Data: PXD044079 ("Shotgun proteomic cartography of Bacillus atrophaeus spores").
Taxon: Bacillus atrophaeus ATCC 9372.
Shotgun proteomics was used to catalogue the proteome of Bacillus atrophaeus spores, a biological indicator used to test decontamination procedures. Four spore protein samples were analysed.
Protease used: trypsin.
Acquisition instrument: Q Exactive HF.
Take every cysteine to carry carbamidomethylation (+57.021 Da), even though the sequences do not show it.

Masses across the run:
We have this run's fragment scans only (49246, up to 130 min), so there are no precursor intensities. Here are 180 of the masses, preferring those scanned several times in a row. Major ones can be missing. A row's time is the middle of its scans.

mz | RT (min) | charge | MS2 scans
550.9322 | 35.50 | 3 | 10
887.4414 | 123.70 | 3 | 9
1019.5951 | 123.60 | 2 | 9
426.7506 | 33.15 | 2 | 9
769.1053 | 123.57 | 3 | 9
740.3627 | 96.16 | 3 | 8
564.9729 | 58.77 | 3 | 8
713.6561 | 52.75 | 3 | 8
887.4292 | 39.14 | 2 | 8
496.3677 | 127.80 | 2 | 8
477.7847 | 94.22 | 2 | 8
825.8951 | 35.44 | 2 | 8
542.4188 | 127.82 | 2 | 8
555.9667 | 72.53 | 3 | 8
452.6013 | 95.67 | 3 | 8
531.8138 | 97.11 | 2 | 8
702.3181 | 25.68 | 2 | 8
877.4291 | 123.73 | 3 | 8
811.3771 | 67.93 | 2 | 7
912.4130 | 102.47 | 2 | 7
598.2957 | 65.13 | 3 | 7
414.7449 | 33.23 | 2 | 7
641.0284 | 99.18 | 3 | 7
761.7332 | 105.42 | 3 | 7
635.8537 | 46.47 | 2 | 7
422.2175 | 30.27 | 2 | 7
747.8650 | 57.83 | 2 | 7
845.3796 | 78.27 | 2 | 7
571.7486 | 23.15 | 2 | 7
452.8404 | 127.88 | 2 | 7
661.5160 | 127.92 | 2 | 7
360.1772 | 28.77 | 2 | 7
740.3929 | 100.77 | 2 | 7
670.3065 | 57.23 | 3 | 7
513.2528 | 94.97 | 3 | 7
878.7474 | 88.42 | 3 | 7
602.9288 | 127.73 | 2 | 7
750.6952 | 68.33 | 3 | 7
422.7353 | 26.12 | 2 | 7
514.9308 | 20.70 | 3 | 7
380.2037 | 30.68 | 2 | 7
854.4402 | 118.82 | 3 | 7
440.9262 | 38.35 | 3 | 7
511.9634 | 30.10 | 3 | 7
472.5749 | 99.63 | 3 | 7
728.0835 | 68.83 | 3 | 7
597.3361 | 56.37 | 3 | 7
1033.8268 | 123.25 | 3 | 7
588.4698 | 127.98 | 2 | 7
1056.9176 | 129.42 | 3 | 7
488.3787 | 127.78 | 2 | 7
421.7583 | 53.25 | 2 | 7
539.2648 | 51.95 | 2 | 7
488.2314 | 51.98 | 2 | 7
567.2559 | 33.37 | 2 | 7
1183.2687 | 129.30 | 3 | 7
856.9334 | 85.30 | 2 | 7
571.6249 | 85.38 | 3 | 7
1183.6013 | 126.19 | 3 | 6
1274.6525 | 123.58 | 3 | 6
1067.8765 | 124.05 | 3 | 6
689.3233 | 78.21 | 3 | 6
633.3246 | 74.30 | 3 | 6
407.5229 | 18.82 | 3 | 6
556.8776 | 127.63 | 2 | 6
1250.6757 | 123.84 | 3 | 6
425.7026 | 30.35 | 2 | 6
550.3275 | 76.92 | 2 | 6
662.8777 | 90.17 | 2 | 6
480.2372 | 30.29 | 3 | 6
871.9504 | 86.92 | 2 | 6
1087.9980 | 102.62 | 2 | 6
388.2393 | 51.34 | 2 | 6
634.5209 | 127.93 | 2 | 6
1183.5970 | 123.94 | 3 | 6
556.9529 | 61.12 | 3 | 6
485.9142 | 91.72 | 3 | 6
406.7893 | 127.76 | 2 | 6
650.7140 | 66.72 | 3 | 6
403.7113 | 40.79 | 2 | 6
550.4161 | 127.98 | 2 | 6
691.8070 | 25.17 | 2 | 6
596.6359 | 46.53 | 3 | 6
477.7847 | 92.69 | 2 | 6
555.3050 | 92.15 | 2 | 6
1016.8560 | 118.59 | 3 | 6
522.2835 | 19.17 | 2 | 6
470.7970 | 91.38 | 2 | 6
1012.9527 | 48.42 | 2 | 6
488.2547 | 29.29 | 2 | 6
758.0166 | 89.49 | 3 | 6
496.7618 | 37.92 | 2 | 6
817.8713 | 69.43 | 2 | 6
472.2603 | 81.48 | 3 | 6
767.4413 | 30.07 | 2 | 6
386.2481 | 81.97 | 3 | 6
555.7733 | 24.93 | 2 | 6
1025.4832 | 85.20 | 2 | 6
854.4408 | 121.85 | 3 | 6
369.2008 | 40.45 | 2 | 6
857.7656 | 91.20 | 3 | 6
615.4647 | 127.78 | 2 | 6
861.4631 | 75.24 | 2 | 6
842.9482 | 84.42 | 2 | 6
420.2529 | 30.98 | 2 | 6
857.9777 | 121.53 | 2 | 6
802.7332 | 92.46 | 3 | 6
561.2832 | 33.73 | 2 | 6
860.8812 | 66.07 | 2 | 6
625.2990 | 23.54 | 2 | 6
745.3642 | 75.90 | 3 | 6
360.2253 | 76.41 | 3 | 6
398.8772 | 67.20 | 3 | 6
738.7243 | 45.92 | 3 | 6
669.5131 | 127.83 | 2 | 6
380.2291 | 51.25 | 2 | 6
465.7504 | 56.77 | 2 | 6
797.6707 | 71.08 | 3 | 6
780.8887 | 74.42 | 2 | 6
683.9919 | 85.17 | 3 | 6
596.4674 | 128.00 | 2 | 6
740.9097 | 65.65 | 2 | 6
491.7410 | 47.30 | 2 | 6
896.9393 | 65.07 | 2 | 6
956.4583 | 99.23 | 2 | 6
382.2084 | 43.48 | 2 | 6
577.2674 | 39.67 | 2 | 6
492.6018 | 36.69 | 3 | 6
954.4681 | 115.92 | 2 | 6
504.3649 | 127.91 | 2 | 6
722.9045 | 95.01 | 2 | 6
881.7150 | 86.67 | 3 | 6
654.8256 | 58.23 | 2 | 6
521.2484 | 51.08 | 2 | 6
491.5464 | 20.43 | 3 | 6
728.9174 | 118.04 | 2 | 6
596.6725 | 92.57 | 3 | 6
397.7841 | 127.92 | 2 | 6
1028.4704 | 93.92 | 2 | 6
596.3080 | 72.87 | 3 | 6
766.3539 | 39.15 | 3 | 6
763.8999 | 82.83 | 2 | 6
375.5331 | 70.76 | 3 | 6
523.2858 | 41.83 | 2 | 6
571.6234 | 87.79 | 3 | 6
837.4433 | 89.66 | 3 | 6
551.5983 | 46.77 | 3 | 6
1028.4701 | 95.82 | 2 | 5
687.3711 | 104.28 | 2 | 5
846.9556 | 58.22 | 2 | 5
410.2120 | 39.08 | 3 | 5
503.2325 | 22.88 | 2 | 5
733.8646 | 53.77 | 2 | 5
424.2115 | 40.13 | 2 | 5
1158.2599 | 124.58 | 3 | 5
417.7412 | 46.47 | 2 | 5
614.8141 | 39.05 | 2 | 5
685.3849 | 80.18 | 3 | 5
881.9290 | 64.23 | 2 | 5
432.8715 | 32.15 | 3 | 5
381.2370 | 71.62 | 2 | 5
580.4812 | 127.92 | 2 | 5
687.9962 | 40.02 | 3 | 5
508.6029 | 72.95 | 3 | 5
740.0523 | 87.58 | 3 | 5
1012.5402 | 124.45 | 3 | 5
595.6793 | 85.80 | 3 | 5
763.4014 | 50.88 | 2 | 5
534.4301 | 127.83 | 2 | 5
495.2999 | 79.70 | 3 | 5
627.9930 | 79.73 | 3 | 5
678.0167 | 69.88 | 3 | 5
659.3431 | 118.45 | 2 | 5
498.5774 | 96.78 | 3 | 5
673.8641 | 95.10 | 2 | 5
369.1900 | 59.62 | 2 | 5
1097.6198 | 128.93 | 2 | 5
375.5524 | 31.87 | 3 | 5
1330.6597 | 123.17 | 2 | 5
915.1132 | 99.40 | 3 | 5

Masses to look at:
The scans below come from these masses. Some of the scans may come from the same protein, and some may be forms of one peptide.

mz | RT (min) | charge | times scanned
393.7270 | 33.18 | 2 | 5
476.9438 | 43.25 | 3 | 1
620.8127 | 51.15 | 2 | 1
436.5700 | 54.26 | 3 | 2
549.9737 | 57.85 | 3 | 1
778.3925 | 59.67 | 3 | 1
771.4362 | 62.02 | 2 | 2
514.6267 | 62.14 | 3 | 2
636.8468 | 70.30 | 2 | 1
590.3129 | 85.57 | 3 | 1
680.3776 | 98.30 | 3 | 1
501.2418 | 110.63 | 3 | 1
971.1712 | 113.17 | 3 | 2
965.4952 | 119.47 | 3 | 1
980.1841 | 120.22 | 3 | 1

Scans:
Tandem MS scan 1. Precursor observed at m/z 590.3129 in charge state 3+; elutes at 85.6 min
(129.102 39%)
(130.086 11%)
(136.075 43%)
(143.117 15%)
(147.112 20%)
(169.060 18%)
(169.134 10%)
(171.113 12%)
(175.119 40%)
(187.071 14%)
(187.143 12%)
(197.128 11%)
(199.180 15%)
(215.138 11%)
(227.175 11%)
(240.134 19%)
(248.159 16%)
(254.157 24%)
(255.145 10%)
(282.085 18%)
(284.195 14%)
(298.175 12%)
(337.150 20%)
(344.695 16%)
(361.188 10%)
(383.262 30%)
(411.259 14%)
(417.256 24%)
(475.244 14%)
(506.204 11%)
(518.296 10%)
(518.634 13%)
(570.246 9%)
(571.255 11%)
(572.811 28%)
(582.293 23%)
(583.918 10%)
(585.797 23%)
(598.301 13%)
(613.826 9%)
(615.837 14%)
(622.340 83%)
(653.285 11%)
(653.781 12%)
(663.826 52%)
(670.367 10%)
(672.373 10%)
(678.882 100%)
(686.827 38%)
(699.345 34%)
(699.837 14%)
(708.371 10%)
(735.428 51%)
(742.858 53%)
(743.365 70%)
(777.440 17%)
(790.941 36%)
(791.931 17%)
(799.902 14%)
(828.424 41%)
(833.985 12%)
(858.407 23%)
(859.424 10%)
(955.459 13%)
Proposed sequence: IGLISDERFQSFQTK 99%
Source protein: tRNA uridine 5-carboxymethylaminomethyl modification enzyme MnmG (mnmG, A0ABM5M390)
Peak identities: [(129.10, "y1-H2O"), (130.09, "y1-NH3"), (143.12, "a2"), (147.11, "y1"), (171.11, "b2"), (248.16, "y2"), (284.20, "b3"), (585.80, "y9^2"), (686.83, "y11^2"), (743.37, "y12^2"), (799.90, "y13^2"), (828.42, "y14^2")]

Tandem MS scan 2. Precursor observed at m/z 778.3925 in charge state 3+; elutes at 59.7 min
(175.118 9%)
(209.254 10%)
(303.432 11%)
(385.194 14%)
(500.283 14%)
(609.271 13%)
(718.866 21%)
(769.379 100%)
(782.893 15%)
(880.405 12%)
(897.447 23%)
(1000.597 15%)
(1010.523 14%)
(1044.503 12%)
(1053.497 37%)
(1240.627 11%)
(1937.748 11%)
Proposed sequence: VKGDSIDYSKTEIQPGDEVPR 90%
Source protein: tRNA uridine 5-carboxymethylaminomethyl modification enzyme MnmG (mnmG, A0ABM5M390)
Peak identities: [(175.12, "y1"), (385.19, "y7^2"), (500.28, "y4"), (718.87, "b13^2"), (769.38, "y7"), (782.89, "b14^2"), (880.41, "y8-NH3"), (897.45, "y8"), (1010.52, "y9"), (1044.50, "y19-H2O^2"), (1053.50, "y19^2"), (1240.63, "y11")]

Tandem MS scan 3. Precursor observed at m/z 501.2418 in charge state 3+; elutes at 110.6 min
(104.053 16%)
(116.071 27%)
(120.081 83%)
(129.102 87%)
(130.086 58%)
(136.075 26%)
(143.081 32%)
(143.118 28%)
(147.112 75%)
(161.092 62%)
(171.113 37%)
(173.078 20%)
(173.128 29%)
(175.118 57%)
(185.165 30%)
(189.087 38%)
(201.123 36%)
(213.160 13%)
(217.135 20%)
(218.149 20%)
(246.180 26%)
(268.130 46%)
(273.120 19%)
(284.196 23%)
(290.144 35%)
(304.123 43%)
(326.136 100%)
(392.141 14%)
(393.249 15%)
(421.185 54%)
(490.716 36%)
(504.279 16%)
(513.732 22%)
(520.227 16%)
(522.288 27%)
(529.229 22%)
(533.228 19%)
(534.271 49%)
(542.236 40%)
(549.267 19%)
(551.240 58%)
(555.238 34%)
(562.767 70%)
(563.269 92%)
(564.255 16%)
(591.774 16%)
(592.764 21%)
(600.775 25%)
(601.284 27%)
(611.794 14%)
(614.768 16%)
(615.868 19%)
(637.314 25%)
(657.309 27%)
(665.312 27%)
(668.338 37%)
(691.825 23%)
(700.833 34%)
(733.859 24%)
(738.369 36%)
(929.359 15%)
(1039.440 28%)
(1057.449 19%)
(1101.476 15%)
Proposed sequence: TSIVPDLTDEFVK plus a calcium ion in place of two protons (+37.947 Da), site not determined 90%
Source protein: ATP synthase subunit delta (atpH, A0ABN3ZEQ1)
Peak identities: [(120.08, "Imm-F"), (129.10, "y1-H2O"), (130.09, "y1-NH3"), (147.11, "y1"), (161.09, "a2"), (189.09, "b2"), (246.18, "y2"), (392.14, "DEF internal"), (393.25, "y3"), (504.28, "y4-H2O"), (522.29, "y4"), (542.24, "y9-H2O^2"), (551.24, "y9^2"), (591.77, "y10-H2O^2"), (600.78, "y10^2"), (637.31, "y5"), (657.31, "y11^2"), (691.83, "y12-H2O^2"), (700.83, "y12^2"), (738.37, "y6"), (1101.48, "y9")]

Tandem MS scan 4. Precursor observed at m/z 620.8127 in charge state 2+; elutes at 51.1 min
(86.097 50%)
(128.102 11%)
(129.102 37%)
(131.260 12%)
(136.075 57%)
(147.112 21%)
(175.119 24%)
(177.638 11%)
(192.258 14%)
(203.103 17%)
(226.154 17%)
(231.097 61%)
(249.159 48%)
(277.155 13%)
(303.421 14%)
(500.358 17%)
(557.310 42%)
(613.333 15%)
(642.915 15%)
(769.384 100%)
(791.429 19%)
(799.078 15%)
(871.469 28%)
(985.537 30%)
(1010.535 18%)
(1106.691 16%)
Relative to scan 2, this peptide measures about 1092.54 Da lighter. Recurring here: scan 2's y1, y7 and y9.
Proposed sequence: TEIQPGDEVPR 90%
Source protein: tRNA uridine 5-carboxymethylaminomethyl modification enzyme MnmG (mnmG, A0ABM5M390)
Peak identities: [(86.10, "Imm-L/I"), (175.12, "y1"), (203.10, "a2"), (231.10, "b2"), (769.38, "y7"), (1010.54, "y9")]

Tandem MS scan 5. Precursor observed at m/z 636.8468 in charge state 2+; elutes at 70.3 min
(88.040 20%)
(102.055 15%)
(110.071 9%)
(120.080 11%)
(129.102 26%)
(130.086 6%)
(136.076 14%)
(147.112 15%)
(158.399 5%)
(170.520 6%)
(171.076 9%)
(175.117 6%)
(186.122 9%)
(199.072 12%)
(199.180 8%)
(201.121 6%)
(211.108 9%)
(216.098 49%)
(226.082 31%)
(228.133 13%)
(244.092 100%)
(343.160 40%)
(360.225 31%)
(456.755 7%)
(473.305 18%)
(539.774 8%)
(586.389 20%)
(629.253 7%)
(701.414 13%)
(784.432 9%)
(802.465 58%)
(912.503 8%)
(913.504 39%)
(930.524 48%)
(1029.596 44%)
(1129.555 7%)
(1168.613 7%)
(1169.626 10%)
Proposed sequence: NEVQTDLIGGVK 90%
Source protein: ATP synthase subunit delta (atpH, A0ABN3ZEQ1)
Peak identities: [(88.04, "Imm-D"), (102.06, "Imm-E"), (129.10, "y1-H2O"), (130.09, "y1-NH3"), (147.11, "y1"), (216.10, "a2"), (226.08, "b2-H2O"), (228.13, "VQ internal"), (244.09, "b2"), (343.16, "b3"), (360.23, "y4"), (456.76, "y9-H2O^2"), (473.31, "y5"), (586.39, "y6"), (701.41, "y7"), (802.47, "y8"), (912.50, "y9-H2O"), (913.50, "y9-NH3"), (930.52, "y9"), (1029.60, "y10")]

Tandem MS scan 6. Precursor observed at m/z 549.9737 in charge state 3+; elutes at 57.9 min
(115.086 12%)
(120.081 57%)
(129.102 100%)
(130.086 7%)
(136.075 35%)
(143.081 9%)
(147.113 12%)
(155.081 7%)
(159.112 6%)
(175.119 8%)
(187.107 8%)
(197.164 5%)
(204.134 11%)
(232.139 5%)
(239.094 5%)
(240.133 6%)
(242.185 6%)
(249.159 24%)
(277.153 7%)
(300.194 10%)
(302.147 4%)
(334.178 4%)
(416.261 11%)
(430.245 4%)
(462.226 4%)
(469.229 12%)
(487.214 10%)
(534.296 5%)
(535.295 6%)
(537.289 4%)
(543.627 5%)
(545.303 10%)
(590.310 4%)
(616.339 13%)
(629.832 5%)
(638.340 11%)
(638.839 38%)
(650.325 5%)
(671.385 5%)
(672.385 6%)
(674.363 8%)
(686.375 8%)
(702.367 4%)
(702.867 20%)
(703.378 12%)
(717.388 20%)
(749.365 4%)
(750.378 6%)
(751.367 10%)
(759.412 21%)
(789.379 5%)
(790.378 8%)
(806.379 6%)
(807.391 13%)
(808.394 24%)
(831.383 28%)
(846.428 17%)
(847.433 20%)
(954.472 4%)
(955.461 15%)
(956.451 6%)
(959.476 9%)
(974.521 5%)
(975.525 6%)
Proposed sequence: LYSVIIKPSEENQK 90%
Source protein: tRNA uridine 5-carboxymethylaminomethyl modification enzyme MnmG (mnmG, A0ABM5M390)
Peak identities: [(129.10, "y1-H2O"), (130.09, "y1-NH3"), (136.08, "Imm-Y"), (147.11, "y1"), (249.16, "a2"), (277.15, "b2"), (686.38, "y12^2"), (831.38, "y7"), (959.48, "y8")]
Probably mixed in: KLGAPGFKETAEALGR (3+, m/z 548.97): y1 175.12, y2 232.14, b2 242.19, y4 416.26, y5 545.30, y6 616.34, b7 671.39, y7 717.39, y8 846.43, y9 974.52

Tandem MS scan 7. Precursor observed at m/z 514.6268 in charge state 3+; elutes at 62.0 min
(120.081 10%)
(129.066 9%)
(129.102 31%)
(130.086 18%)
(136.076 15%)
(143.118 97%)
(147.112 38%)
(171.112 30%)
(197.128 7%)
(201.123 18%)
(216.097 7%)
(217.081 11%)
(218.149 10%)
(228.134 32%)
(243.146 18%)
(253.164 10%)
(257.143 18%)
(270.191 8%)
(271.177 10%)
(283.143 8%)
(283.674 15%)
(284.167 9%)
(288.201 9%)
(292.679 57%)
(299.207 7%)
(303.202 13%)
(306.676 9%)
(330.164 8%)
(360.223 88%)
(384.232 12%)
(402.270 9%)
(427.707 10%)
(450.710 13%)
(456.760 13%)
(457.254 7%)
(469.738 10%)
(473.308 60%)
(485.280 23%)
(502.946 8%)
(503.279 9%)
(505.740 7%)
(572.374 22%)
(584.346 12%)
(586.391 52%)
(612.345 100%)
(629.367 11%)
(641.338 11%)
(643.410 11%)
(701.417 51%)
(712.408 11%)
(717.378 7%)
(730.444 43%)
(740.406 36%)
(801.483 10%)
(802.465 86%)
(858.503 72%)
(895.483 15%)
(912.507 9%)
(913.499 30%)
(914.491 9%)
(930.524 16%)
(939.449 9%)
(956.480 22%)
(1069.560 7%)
Compared with scan 5, this peptide measures about 269.18 Da heavier. The peaks in common include scan 5's y1, y4, y5, y6, y7, y8 and y9. Shifted by that mass: scan 5's b3 to 612.35 (b5 here).
Proposed sequence: IRNEVQTDLIGGVK 99%
Source protein: ATP synthase subunit delta (atpH, A0ABN3ZEQ1)
Peak identities: [(129.10, "y1-H2O"), (130.09, "y1-NH3"), (143.12, "IG-CO internal"), (147.11, "y1"), (171.11, "IG internal"), (217.08, "TD internal"), (228.13, "VQ internal"), (253.16, "b2-NH3"), (257.14, "b4^2"), (270.19, "b2"), (303.20, "y3"), (306.68, "b5^2"), (330.16, "TDL internal"), (360.22, "y4"), (384.23, "b3"), (456.76, "y9-H2O^2"), (457.25, "y9-NH3^2"), (469.74, "b8-H2O^2"), (473.31, "y5"), (584.35, "a5"), (586.39, "y6"), (612.35, "b5"), (701.42, "y7"), (712.41, "a6"), (740.41, "b6"), (802.47, "y8"), (912.51, "y9-H2O"), (913.50, "y9-NH3"), (930.52, "y9"), (939.45, "b8-NH3"), (956.48, "b8"), (1069.56, "b9")]

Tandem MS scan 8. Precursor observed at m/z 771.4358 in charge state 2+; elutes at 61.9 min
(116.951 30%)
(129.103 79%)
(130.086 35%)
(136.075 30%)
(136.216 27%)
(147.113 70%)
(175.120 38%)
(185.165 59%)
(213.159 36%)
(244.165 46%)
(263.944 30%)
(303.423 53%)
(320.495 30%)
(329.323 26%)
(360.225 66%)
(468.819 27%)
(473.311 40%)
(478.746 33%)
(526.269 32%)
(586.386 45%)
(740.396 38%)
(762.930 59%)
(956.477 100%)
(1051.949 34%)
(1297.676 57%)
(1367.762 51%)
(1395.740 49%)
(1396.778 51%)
The same neutral mass as scan 7, in a different charge state and at about the same time. The peaks in common include that scan's b6, b8, y1, y4, y5 and y6.
Proposed sequence: IRNEVQTDLIGGVK 90%
Source protein: ATP synthase subunit delta (atpH, A0ABN3ZEQ1)
Peak identities: [(129.10, "y1-H2O"), (130.09, "y1-NH3"), (147.11, "y1"), (360.23, "y4"), (473.31, "y5"), (478.75, "b8^2"), (586.39, "y6"), (740.40, "b6"), (762.93, "prec-NH3^2"), (956.48, "b8"), (1367.76, "a13"), (1395.74, "b13")]

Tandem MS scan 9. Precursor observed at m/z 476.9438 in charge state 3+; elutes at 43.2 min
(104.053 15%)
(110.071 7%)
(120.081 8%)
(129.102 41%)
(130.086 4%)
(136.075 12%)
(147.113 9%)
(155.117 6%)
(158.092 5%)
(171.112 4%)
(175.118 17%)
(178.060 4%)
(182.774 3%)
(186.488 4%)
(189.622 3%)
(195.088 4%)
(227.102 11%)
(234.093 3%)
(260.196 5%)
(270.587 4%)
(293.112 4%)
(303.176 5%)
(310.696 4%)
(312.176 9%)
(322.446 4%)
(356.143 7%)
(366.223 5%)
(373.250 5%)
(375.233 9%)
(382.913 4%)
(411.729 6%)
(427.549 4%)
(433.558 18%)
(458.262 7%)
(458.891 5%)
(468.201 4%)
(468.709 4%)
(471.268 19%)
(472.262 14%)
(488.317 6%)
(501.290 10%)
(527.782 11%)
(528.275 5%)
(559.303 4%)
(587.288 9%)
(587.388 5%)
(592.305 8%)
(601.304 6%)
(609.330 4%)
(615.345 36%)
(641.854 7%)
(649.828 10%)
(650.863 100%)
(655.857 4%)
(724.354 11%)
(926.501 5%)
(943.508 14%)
Proposed sequence: KALDREEVILSR 99%
Source protein: tRNA uridine 5-carboxymethylaminomethyl modification enzyme MnmG (mnmG, A0ABM5M390)
Peak identities: [(158.09, "y1-NH3"), (175.12, "y1"), (375.23, "y3"), (471.27, "prec-NH3^3"), (488.32, "y4"), (501.29, "y8^2"), (587.39, "y5"), (615.35, "y10^2"), (641.85, "y11-H2O^2"), (650.86, "y11^2")]

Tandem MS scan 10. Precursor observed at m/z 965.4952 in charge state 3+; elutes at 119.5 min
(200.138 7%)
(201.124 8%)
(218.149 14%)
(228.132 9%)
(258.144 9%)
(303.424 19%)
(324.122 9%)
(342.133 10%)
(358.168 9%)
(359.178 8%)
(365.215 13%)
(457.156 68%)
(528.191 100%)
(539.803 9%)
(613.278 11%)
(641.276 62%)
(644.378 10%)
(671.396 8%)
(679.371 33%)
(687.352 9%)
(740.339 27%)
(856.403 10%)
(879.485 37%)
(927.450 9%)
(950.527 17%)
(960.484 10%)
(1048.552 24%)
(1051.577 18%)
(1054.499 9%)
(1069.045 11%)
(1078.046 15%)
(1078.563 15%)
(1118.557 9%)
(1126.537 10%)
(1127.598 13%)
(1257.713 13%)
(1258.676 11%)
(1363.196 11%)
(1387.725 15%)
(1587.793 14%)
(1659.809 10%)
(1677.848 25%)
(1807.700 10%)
Proposed sequence: [-17.0265]-QTEDAIVYSVKPLTDAETASLSQVFAK 90%
Source protein: ATP synthase subunit delta (atpH, A0ABN3ZEQ1)
Peak identities: [(200.14, "y2-H2O"), (201.12, "y2-NH3"), (218.15, "y2"), (228.13, "QV internal"), (324.12, "b3-H2O"), (342.13, "b3"), (365.22, "y3"), (457.16, "b4"), (528.19, "b5"), (613.28, "a6"), (641.28, "b6"), (679.37, "y6"), (740.34, "b7"), (879.49, "y8"), (950.53, "y9"), (1051.58, "y10"), (1069.05, "y20-H2O^2"), (1078.05, "y20^2"), (1127.60, "y21^2"), (1677.85, "y16")]

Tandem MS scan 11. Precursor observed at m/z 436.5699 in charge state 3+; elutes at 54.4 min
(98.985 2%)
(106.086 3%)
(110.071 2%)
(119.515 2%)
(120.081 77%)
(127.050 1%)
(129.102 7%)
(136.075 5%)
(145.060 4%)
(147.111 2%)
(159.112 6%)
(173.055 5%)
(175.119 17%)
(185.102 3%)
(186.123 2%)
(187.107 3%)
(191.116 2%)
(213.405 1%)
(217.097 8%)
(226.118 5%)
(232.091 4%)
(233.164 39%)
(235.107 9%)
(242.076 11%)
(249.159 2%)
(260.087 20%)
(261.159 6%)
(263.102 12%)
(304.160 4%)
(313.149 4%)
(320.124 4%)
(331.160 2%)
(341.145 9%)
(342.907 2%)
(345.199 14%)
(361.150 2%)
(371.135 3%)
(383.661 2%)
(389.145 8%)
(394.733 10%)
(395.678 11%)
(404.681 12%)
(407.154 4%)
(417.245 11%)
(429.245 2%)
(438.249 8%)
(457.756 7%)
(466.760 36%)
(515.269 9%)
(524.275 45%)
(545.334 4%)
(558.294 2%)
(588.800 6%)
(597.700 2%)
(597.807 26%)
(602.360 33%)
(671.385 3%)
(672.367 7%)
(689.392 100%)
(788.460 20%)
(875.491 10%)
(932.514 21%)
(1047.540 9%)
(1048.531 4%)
Proposed sequence: IFDGSVSGKLER 99%
Source protein: ATP synthase subunit delta (atpH, A0ABN3ZEQ1)
Peak identities: [(120.08, "Imm-F"), (127.05, "GS-H2O internal"), (145.06, "GS internal"), (159.11, "SV-CO internal"), (173.06, "DG internal"), (175.12, "y1"), (186.12, "GK internal"), (187.11, "SV internal"), (233.16, "a2"), (235.11, "FD-CO internal"), (242.08, "DGS-H2O internal"), (260.09, "DGS internal"), (261.16, "b2"), (263.10, "FD internal"), (304.16, "y2"), (320.12, "FDG internal"), (331.16, "GSVS internal"), (345.20, "y6^2"), (394.73, "y7^2"), (407.15, "FDGS internal"), (417.25, "y3"), (429.25, "y8-H2O^2"), (438.25, "y8^2"), (457.76, "y9-H2O^2"), (466.76, "y9^2"), (515.27, "y10-H2O^2"), (524.28, "y10^2"), (545.33, "y4"), (588.80, "y11-H2O^2"), (597.81, "y11^2"), (602.36, "y5"), (671.39, "y6-H2O"), (672.37, "y6-NH3"), (689.39, "y6"), (788.46, "y7"), (875.49, "y8"), (932.51, "y9"), (1047.54, "y10")]

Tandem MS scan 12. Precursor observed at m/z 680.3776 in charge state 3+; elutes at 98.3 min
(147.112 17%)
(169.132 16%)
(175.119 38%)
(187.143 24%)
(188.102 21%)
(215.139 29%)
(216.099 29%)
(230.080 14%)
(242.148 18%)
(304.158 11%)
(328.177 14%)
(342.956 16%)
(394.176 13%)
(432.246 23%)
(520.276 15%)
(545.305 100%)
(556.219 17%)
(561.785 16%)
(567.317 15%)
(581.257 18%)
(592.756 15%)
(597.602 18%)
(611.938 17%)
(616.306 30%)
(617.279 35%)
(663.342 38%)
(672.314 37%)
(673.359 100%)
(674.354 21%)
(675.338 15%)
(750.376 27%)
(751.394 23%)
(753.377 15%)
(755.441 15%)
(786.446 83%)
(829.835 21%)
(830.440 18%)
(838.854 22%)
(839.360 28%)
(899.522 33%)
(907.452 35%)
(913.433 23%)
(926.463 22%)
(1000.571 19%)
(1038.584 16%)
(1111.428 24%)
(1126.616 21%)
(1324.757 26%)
Proposed sequence: NTLEKEPNLTLLQGIAER 99%
Source protein: tRNA uridine 5-carboxymethylaminomethyl modification enzyme MnmG (mnmG, A0ABM5M390)
Peak identities: [(175.12, "y1"), (187.14, "TL-CO internal"), (188.10, "y3^2"), (215.14, "TL internal"), (216.10, "b2"), (242.15, "LQ internal"), (304.16, "y2"), (328.18, "y6-H2O^2"), (520.28, "b9^2"), (545.31, "y5"), (561.79, "b10-H2O^2"), (673.36, "y6"), (786.45, "y7"), (899.52, "y8"), (926.46, "b8"), (1000.57, "y9"), (1324.76, "y12")]

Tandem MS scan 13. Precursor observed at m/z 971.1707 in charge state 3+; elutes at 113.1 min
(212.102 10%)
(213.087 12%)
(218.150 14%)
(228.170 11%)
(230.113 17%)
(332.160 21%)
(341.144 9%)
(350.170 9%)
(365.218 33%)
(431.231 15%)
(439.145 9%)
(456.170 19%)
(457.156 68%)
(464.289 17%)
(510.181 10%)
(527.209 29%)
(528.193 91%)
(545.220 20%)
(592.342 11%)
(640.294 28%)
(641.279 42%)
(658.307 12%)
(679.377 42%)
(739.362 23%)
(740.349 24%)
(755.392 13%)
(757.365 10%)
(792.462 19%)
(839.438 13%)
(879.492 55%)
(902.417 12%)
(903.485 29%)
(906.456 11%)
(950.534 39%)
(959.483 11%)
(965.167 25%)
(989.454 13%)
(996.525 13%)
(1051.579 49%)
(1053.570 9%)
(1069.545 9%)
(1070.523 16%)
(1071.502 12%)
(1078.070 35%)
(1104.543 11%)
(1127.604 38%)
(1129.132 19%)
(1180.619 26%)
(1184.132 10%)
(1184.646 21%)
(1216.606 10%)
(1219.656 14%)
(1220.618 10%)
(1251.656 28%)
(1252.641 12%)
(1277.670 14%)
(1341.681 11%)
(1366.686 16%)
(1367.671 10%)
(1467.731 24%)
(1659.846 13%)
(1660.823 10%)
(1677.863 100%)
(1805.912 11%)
Against scan 10, the neutral mass is about 17.03 Da heavier. Shared peaks include that scan's y3, y6, y8, y9, y10, y16, y20^2 and y21^2. Shifted by that mass: that scan's b5 to 545.22, b6 to 658.31, b7 to 757.37.
Proposed sequence: QTEDAIVYSVKPLTDAETASLSQVFAK 99%
Source protein: ATP synthase subunit delta (atpH, A0ABN3ZEQ1)
Peak identities: [(212.10, "b2-H2O"), (213.09, "b2-NH3"), (218.15, "y2"), (228.17, "VK internal"), (230.11, "b2"), (332.16, "VYS-H2O internal"), (341.14, "b3-H2O"), (350.17, "VYS internal"), (365.22, "y3"), (456.17, "b4-H2O"), (457.16, "b4-NH3"), (464.29, "y4"), (527.21, "b5-H2O"), (528.19, "b5-NH3"), (545.22, "b5"), (592.34, "y5"), (640.29, "b6-H2O"), (641.28, "b6-NH3"), (658.31, "b6"), (679.38, "y6"), (739.36, "b7-H2O"), (740.35, "b7-NH3"), (757.37, "b7"), (792.46, "y7"), (839.44, "y16^2"), (879.49, "y8"), (902.42, "b8-H2O"), (903.49, "y17^2"), (950.53, "y9"), (965.17, "prec-H2O^3"), (989.45, "b9-H2O"), (996.53, "y19^2"), (1051.58, "y10"), (1069.55, "y20-NH3^2"), (1078.07, "y20^2"), (1127.60, "y21^2"), (1180.62, "y11"), (1184.13, "y22^2"), (1216.61, "b11-H2O"), (1219.66, "y23^2"), (1251.66, "y12"), (1341.68, "y25^2"), (1366.69, "y13"), (1467.73, "y14"), (1659.85, "y16-H2O"), (1660.82, "b15"), (1677.86, "y16")]

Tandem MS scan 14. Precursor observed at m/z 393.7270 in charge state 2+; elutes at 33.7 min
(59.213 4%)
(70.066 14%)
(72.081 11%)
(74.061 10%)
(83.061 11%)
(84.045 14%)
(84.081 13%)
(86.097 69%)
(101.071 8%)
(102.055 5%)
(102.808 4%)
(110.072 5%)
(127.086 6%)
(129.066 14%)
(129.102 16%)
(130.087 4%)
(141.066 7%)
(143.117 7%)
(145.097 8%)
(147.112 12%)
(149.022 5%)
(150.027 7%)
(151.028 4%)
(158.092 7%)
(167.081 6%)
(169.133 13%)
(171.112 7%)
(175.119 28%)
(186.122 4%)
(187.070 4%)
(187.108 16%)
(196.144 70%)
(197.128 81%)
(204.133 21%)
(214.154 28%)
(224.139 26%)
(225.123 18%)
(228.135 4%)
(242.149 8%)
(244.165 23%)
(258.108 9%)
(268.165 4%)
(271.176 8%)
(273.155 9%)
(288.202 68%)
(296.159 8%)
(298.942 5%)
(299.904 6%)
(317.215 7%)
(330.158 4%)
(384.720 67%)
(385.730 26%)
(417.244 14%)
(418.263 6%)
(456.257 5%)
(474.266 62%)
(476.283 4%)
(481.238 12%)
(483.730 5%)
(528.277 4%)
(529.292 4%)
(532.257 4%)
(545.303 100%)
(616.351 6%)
Proposed sequence: QLAGEIR 99%
Source protein: ATP synthase subunit delta (atpH, A0ABN3ZEQ1)
Peak identities: [(84.05, "Imm-E-H2O"), (86.10, "Imm-L/I"), (101.07, "a1"), (102.06, "Imm-E"), (129.07, "AG internal"), (158.09, "y1-NH3"), (175.12, "y1"), (187.07, "GE internal"), (214.15, "a2"), (224.14, "b2-H2O"), (225.12, "b2-NH3"), (242.15, "b2"), (258.11, "AGE internal"), (271.18, "y2-NH3"), (273.16, "y5^2"), (288.20, "y2"), (296.16, "b3-NH3"), (384.72, "prec-H2O^2"), (417.24, "y3"), (456.26, "y4-H2O"), (474.27, "y4"), (481.24, "b5-H2O"), (528.28, "y5-NH3"), (545.30, "y5")]

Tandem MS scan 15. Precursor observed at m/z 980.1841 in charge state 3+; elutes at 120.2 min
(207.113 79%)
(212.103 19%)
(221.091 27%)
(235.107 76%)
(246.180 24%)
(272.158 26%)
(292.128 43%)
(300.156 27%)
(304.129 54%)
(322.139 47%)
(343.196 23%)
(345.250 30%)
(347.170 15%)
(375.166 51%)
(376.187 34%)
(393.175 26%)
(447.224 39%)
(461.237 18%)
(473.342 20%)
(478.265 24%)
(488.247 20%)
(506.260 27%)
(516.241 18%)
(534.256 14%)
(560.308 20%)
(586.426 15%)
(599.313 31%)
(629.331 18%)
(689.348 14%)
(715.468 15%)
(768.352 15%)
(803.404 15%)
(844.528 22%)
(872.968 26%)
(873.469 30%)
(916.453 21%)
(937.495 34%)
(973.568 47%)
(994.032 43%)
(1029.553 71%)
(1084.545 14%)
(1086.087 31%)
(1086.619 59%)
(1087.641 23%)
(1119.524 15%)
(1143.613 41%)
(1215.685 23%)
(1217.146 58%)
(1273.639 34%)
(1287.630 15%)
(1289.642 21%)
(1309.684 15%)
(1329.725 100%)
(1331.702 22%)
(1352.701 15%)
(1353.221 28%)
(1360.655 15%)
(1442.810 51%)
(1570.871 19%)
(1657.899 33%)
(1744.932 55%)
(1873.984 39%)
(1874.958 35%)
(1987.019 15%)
Proposed sequence: YASALFDIALESSQINEIEEELKVVK 99%
Source protein: ATP synthase subunit delta (atpH, A0ABN3ZEQ1)
Peak identities: [(207.11, "a2"), (235.11, "b2"), (246.18, "y2"), (272.16, "SAL internal"), (300.16, "DIA internal"), (304.13, "b3-H2O"), (322.14, "b3"), (343.20, "ASAL internal"), (345.25, "y3"), (375.17, "b4-H2O"), (376.19, "LFD internal"), (393.18, "b4"), (447.22, "ALFD internal"), (473.34, "y4"), (478.27, "a5"), (488.25, "b5-H2O"), (506.26, "b5"), (586.43, "y5"), (715.47, "y6"), (768.35, "b7"), (872.97, "y15^2"), (873.47, "y15^2+i"), (937.50, "y16^2"), (973.57, "y8"), (994.03, "y17^2"), (1029.55, "y18^2"), (1086.09, "y19^2"), (1143.61, "y20^2"), (1215.69, "y10"), (1217.15, "y21^2"), (1329.73, "y11"), (1352.70, "y24^2"), (1442.81, "y12"), (1570.87, "y13"), (1657.90, "y14"), (1744.93, "y15"), (1873.98, "y16")]

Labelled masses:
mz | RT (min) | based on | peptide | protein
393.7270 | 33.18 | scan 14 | QLAGEIR | atpH
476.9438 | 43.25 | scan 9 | KALDREEVILSR | mnmG
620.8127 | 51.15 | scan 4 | TEIQPGDEVPR | mnmG
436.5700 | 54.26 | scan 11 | IFDGSVSGKLER | atpH
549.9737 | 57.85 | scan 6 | LYSVIIKPSEENQK | mnmG
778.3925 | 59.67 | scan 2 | VKGDSIDYSKTEIQPGDEVPR | mnmG
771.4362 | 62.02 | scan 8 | IRNEVQTDLIGGVK | atpH
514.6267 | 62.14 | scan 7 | IRNEVQTDLIGGVK | atpH
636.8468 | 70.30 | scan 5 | NEVQTDLIGGVK | atpH
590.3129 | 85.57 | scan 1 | IGLISDERFQSFQTK | mnmG
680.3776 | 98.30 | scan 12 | NTLEKEPNLTLLQGIAER | mnmG
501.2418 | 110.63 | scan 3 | TSIVPDLTDEFVK with a calcium ion in place of two protons (+37.947 Da) (unlocalised) | atpH
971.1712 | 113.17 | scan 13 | QTEDAIVYSVKPLTDAETASLSQVFAK | atpH
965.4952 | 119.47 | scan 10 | [-17.0265]-QTEDAIVYSVKPLTDAETASLSQVFAK | atpH
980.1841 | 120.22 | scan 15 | YASALFDIALESSQINEIEEELKVVK | atpH

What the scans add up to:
- Scans 1, 2, 4, 6, 9 and 12: 6 peptides of tRNA uridine 5-carboxymethylaminomethyl modification enzyme MnmG (mnmG, A0ABM5M390). These scans cover residues 111-128, 206-226, 394-405, 455-469 and 480-493 of its 628 residues.
- Scans 3, 5, 7, 8, 10, 11, 13, 14 and 15: 7 peptides of ATP synthase subunit delta (atpH, A0ABN3ZEQ1). These scans cover residues 10-35, 86-98, 105-131, 140-153, 160-171 and 175-181 of its 181 residues.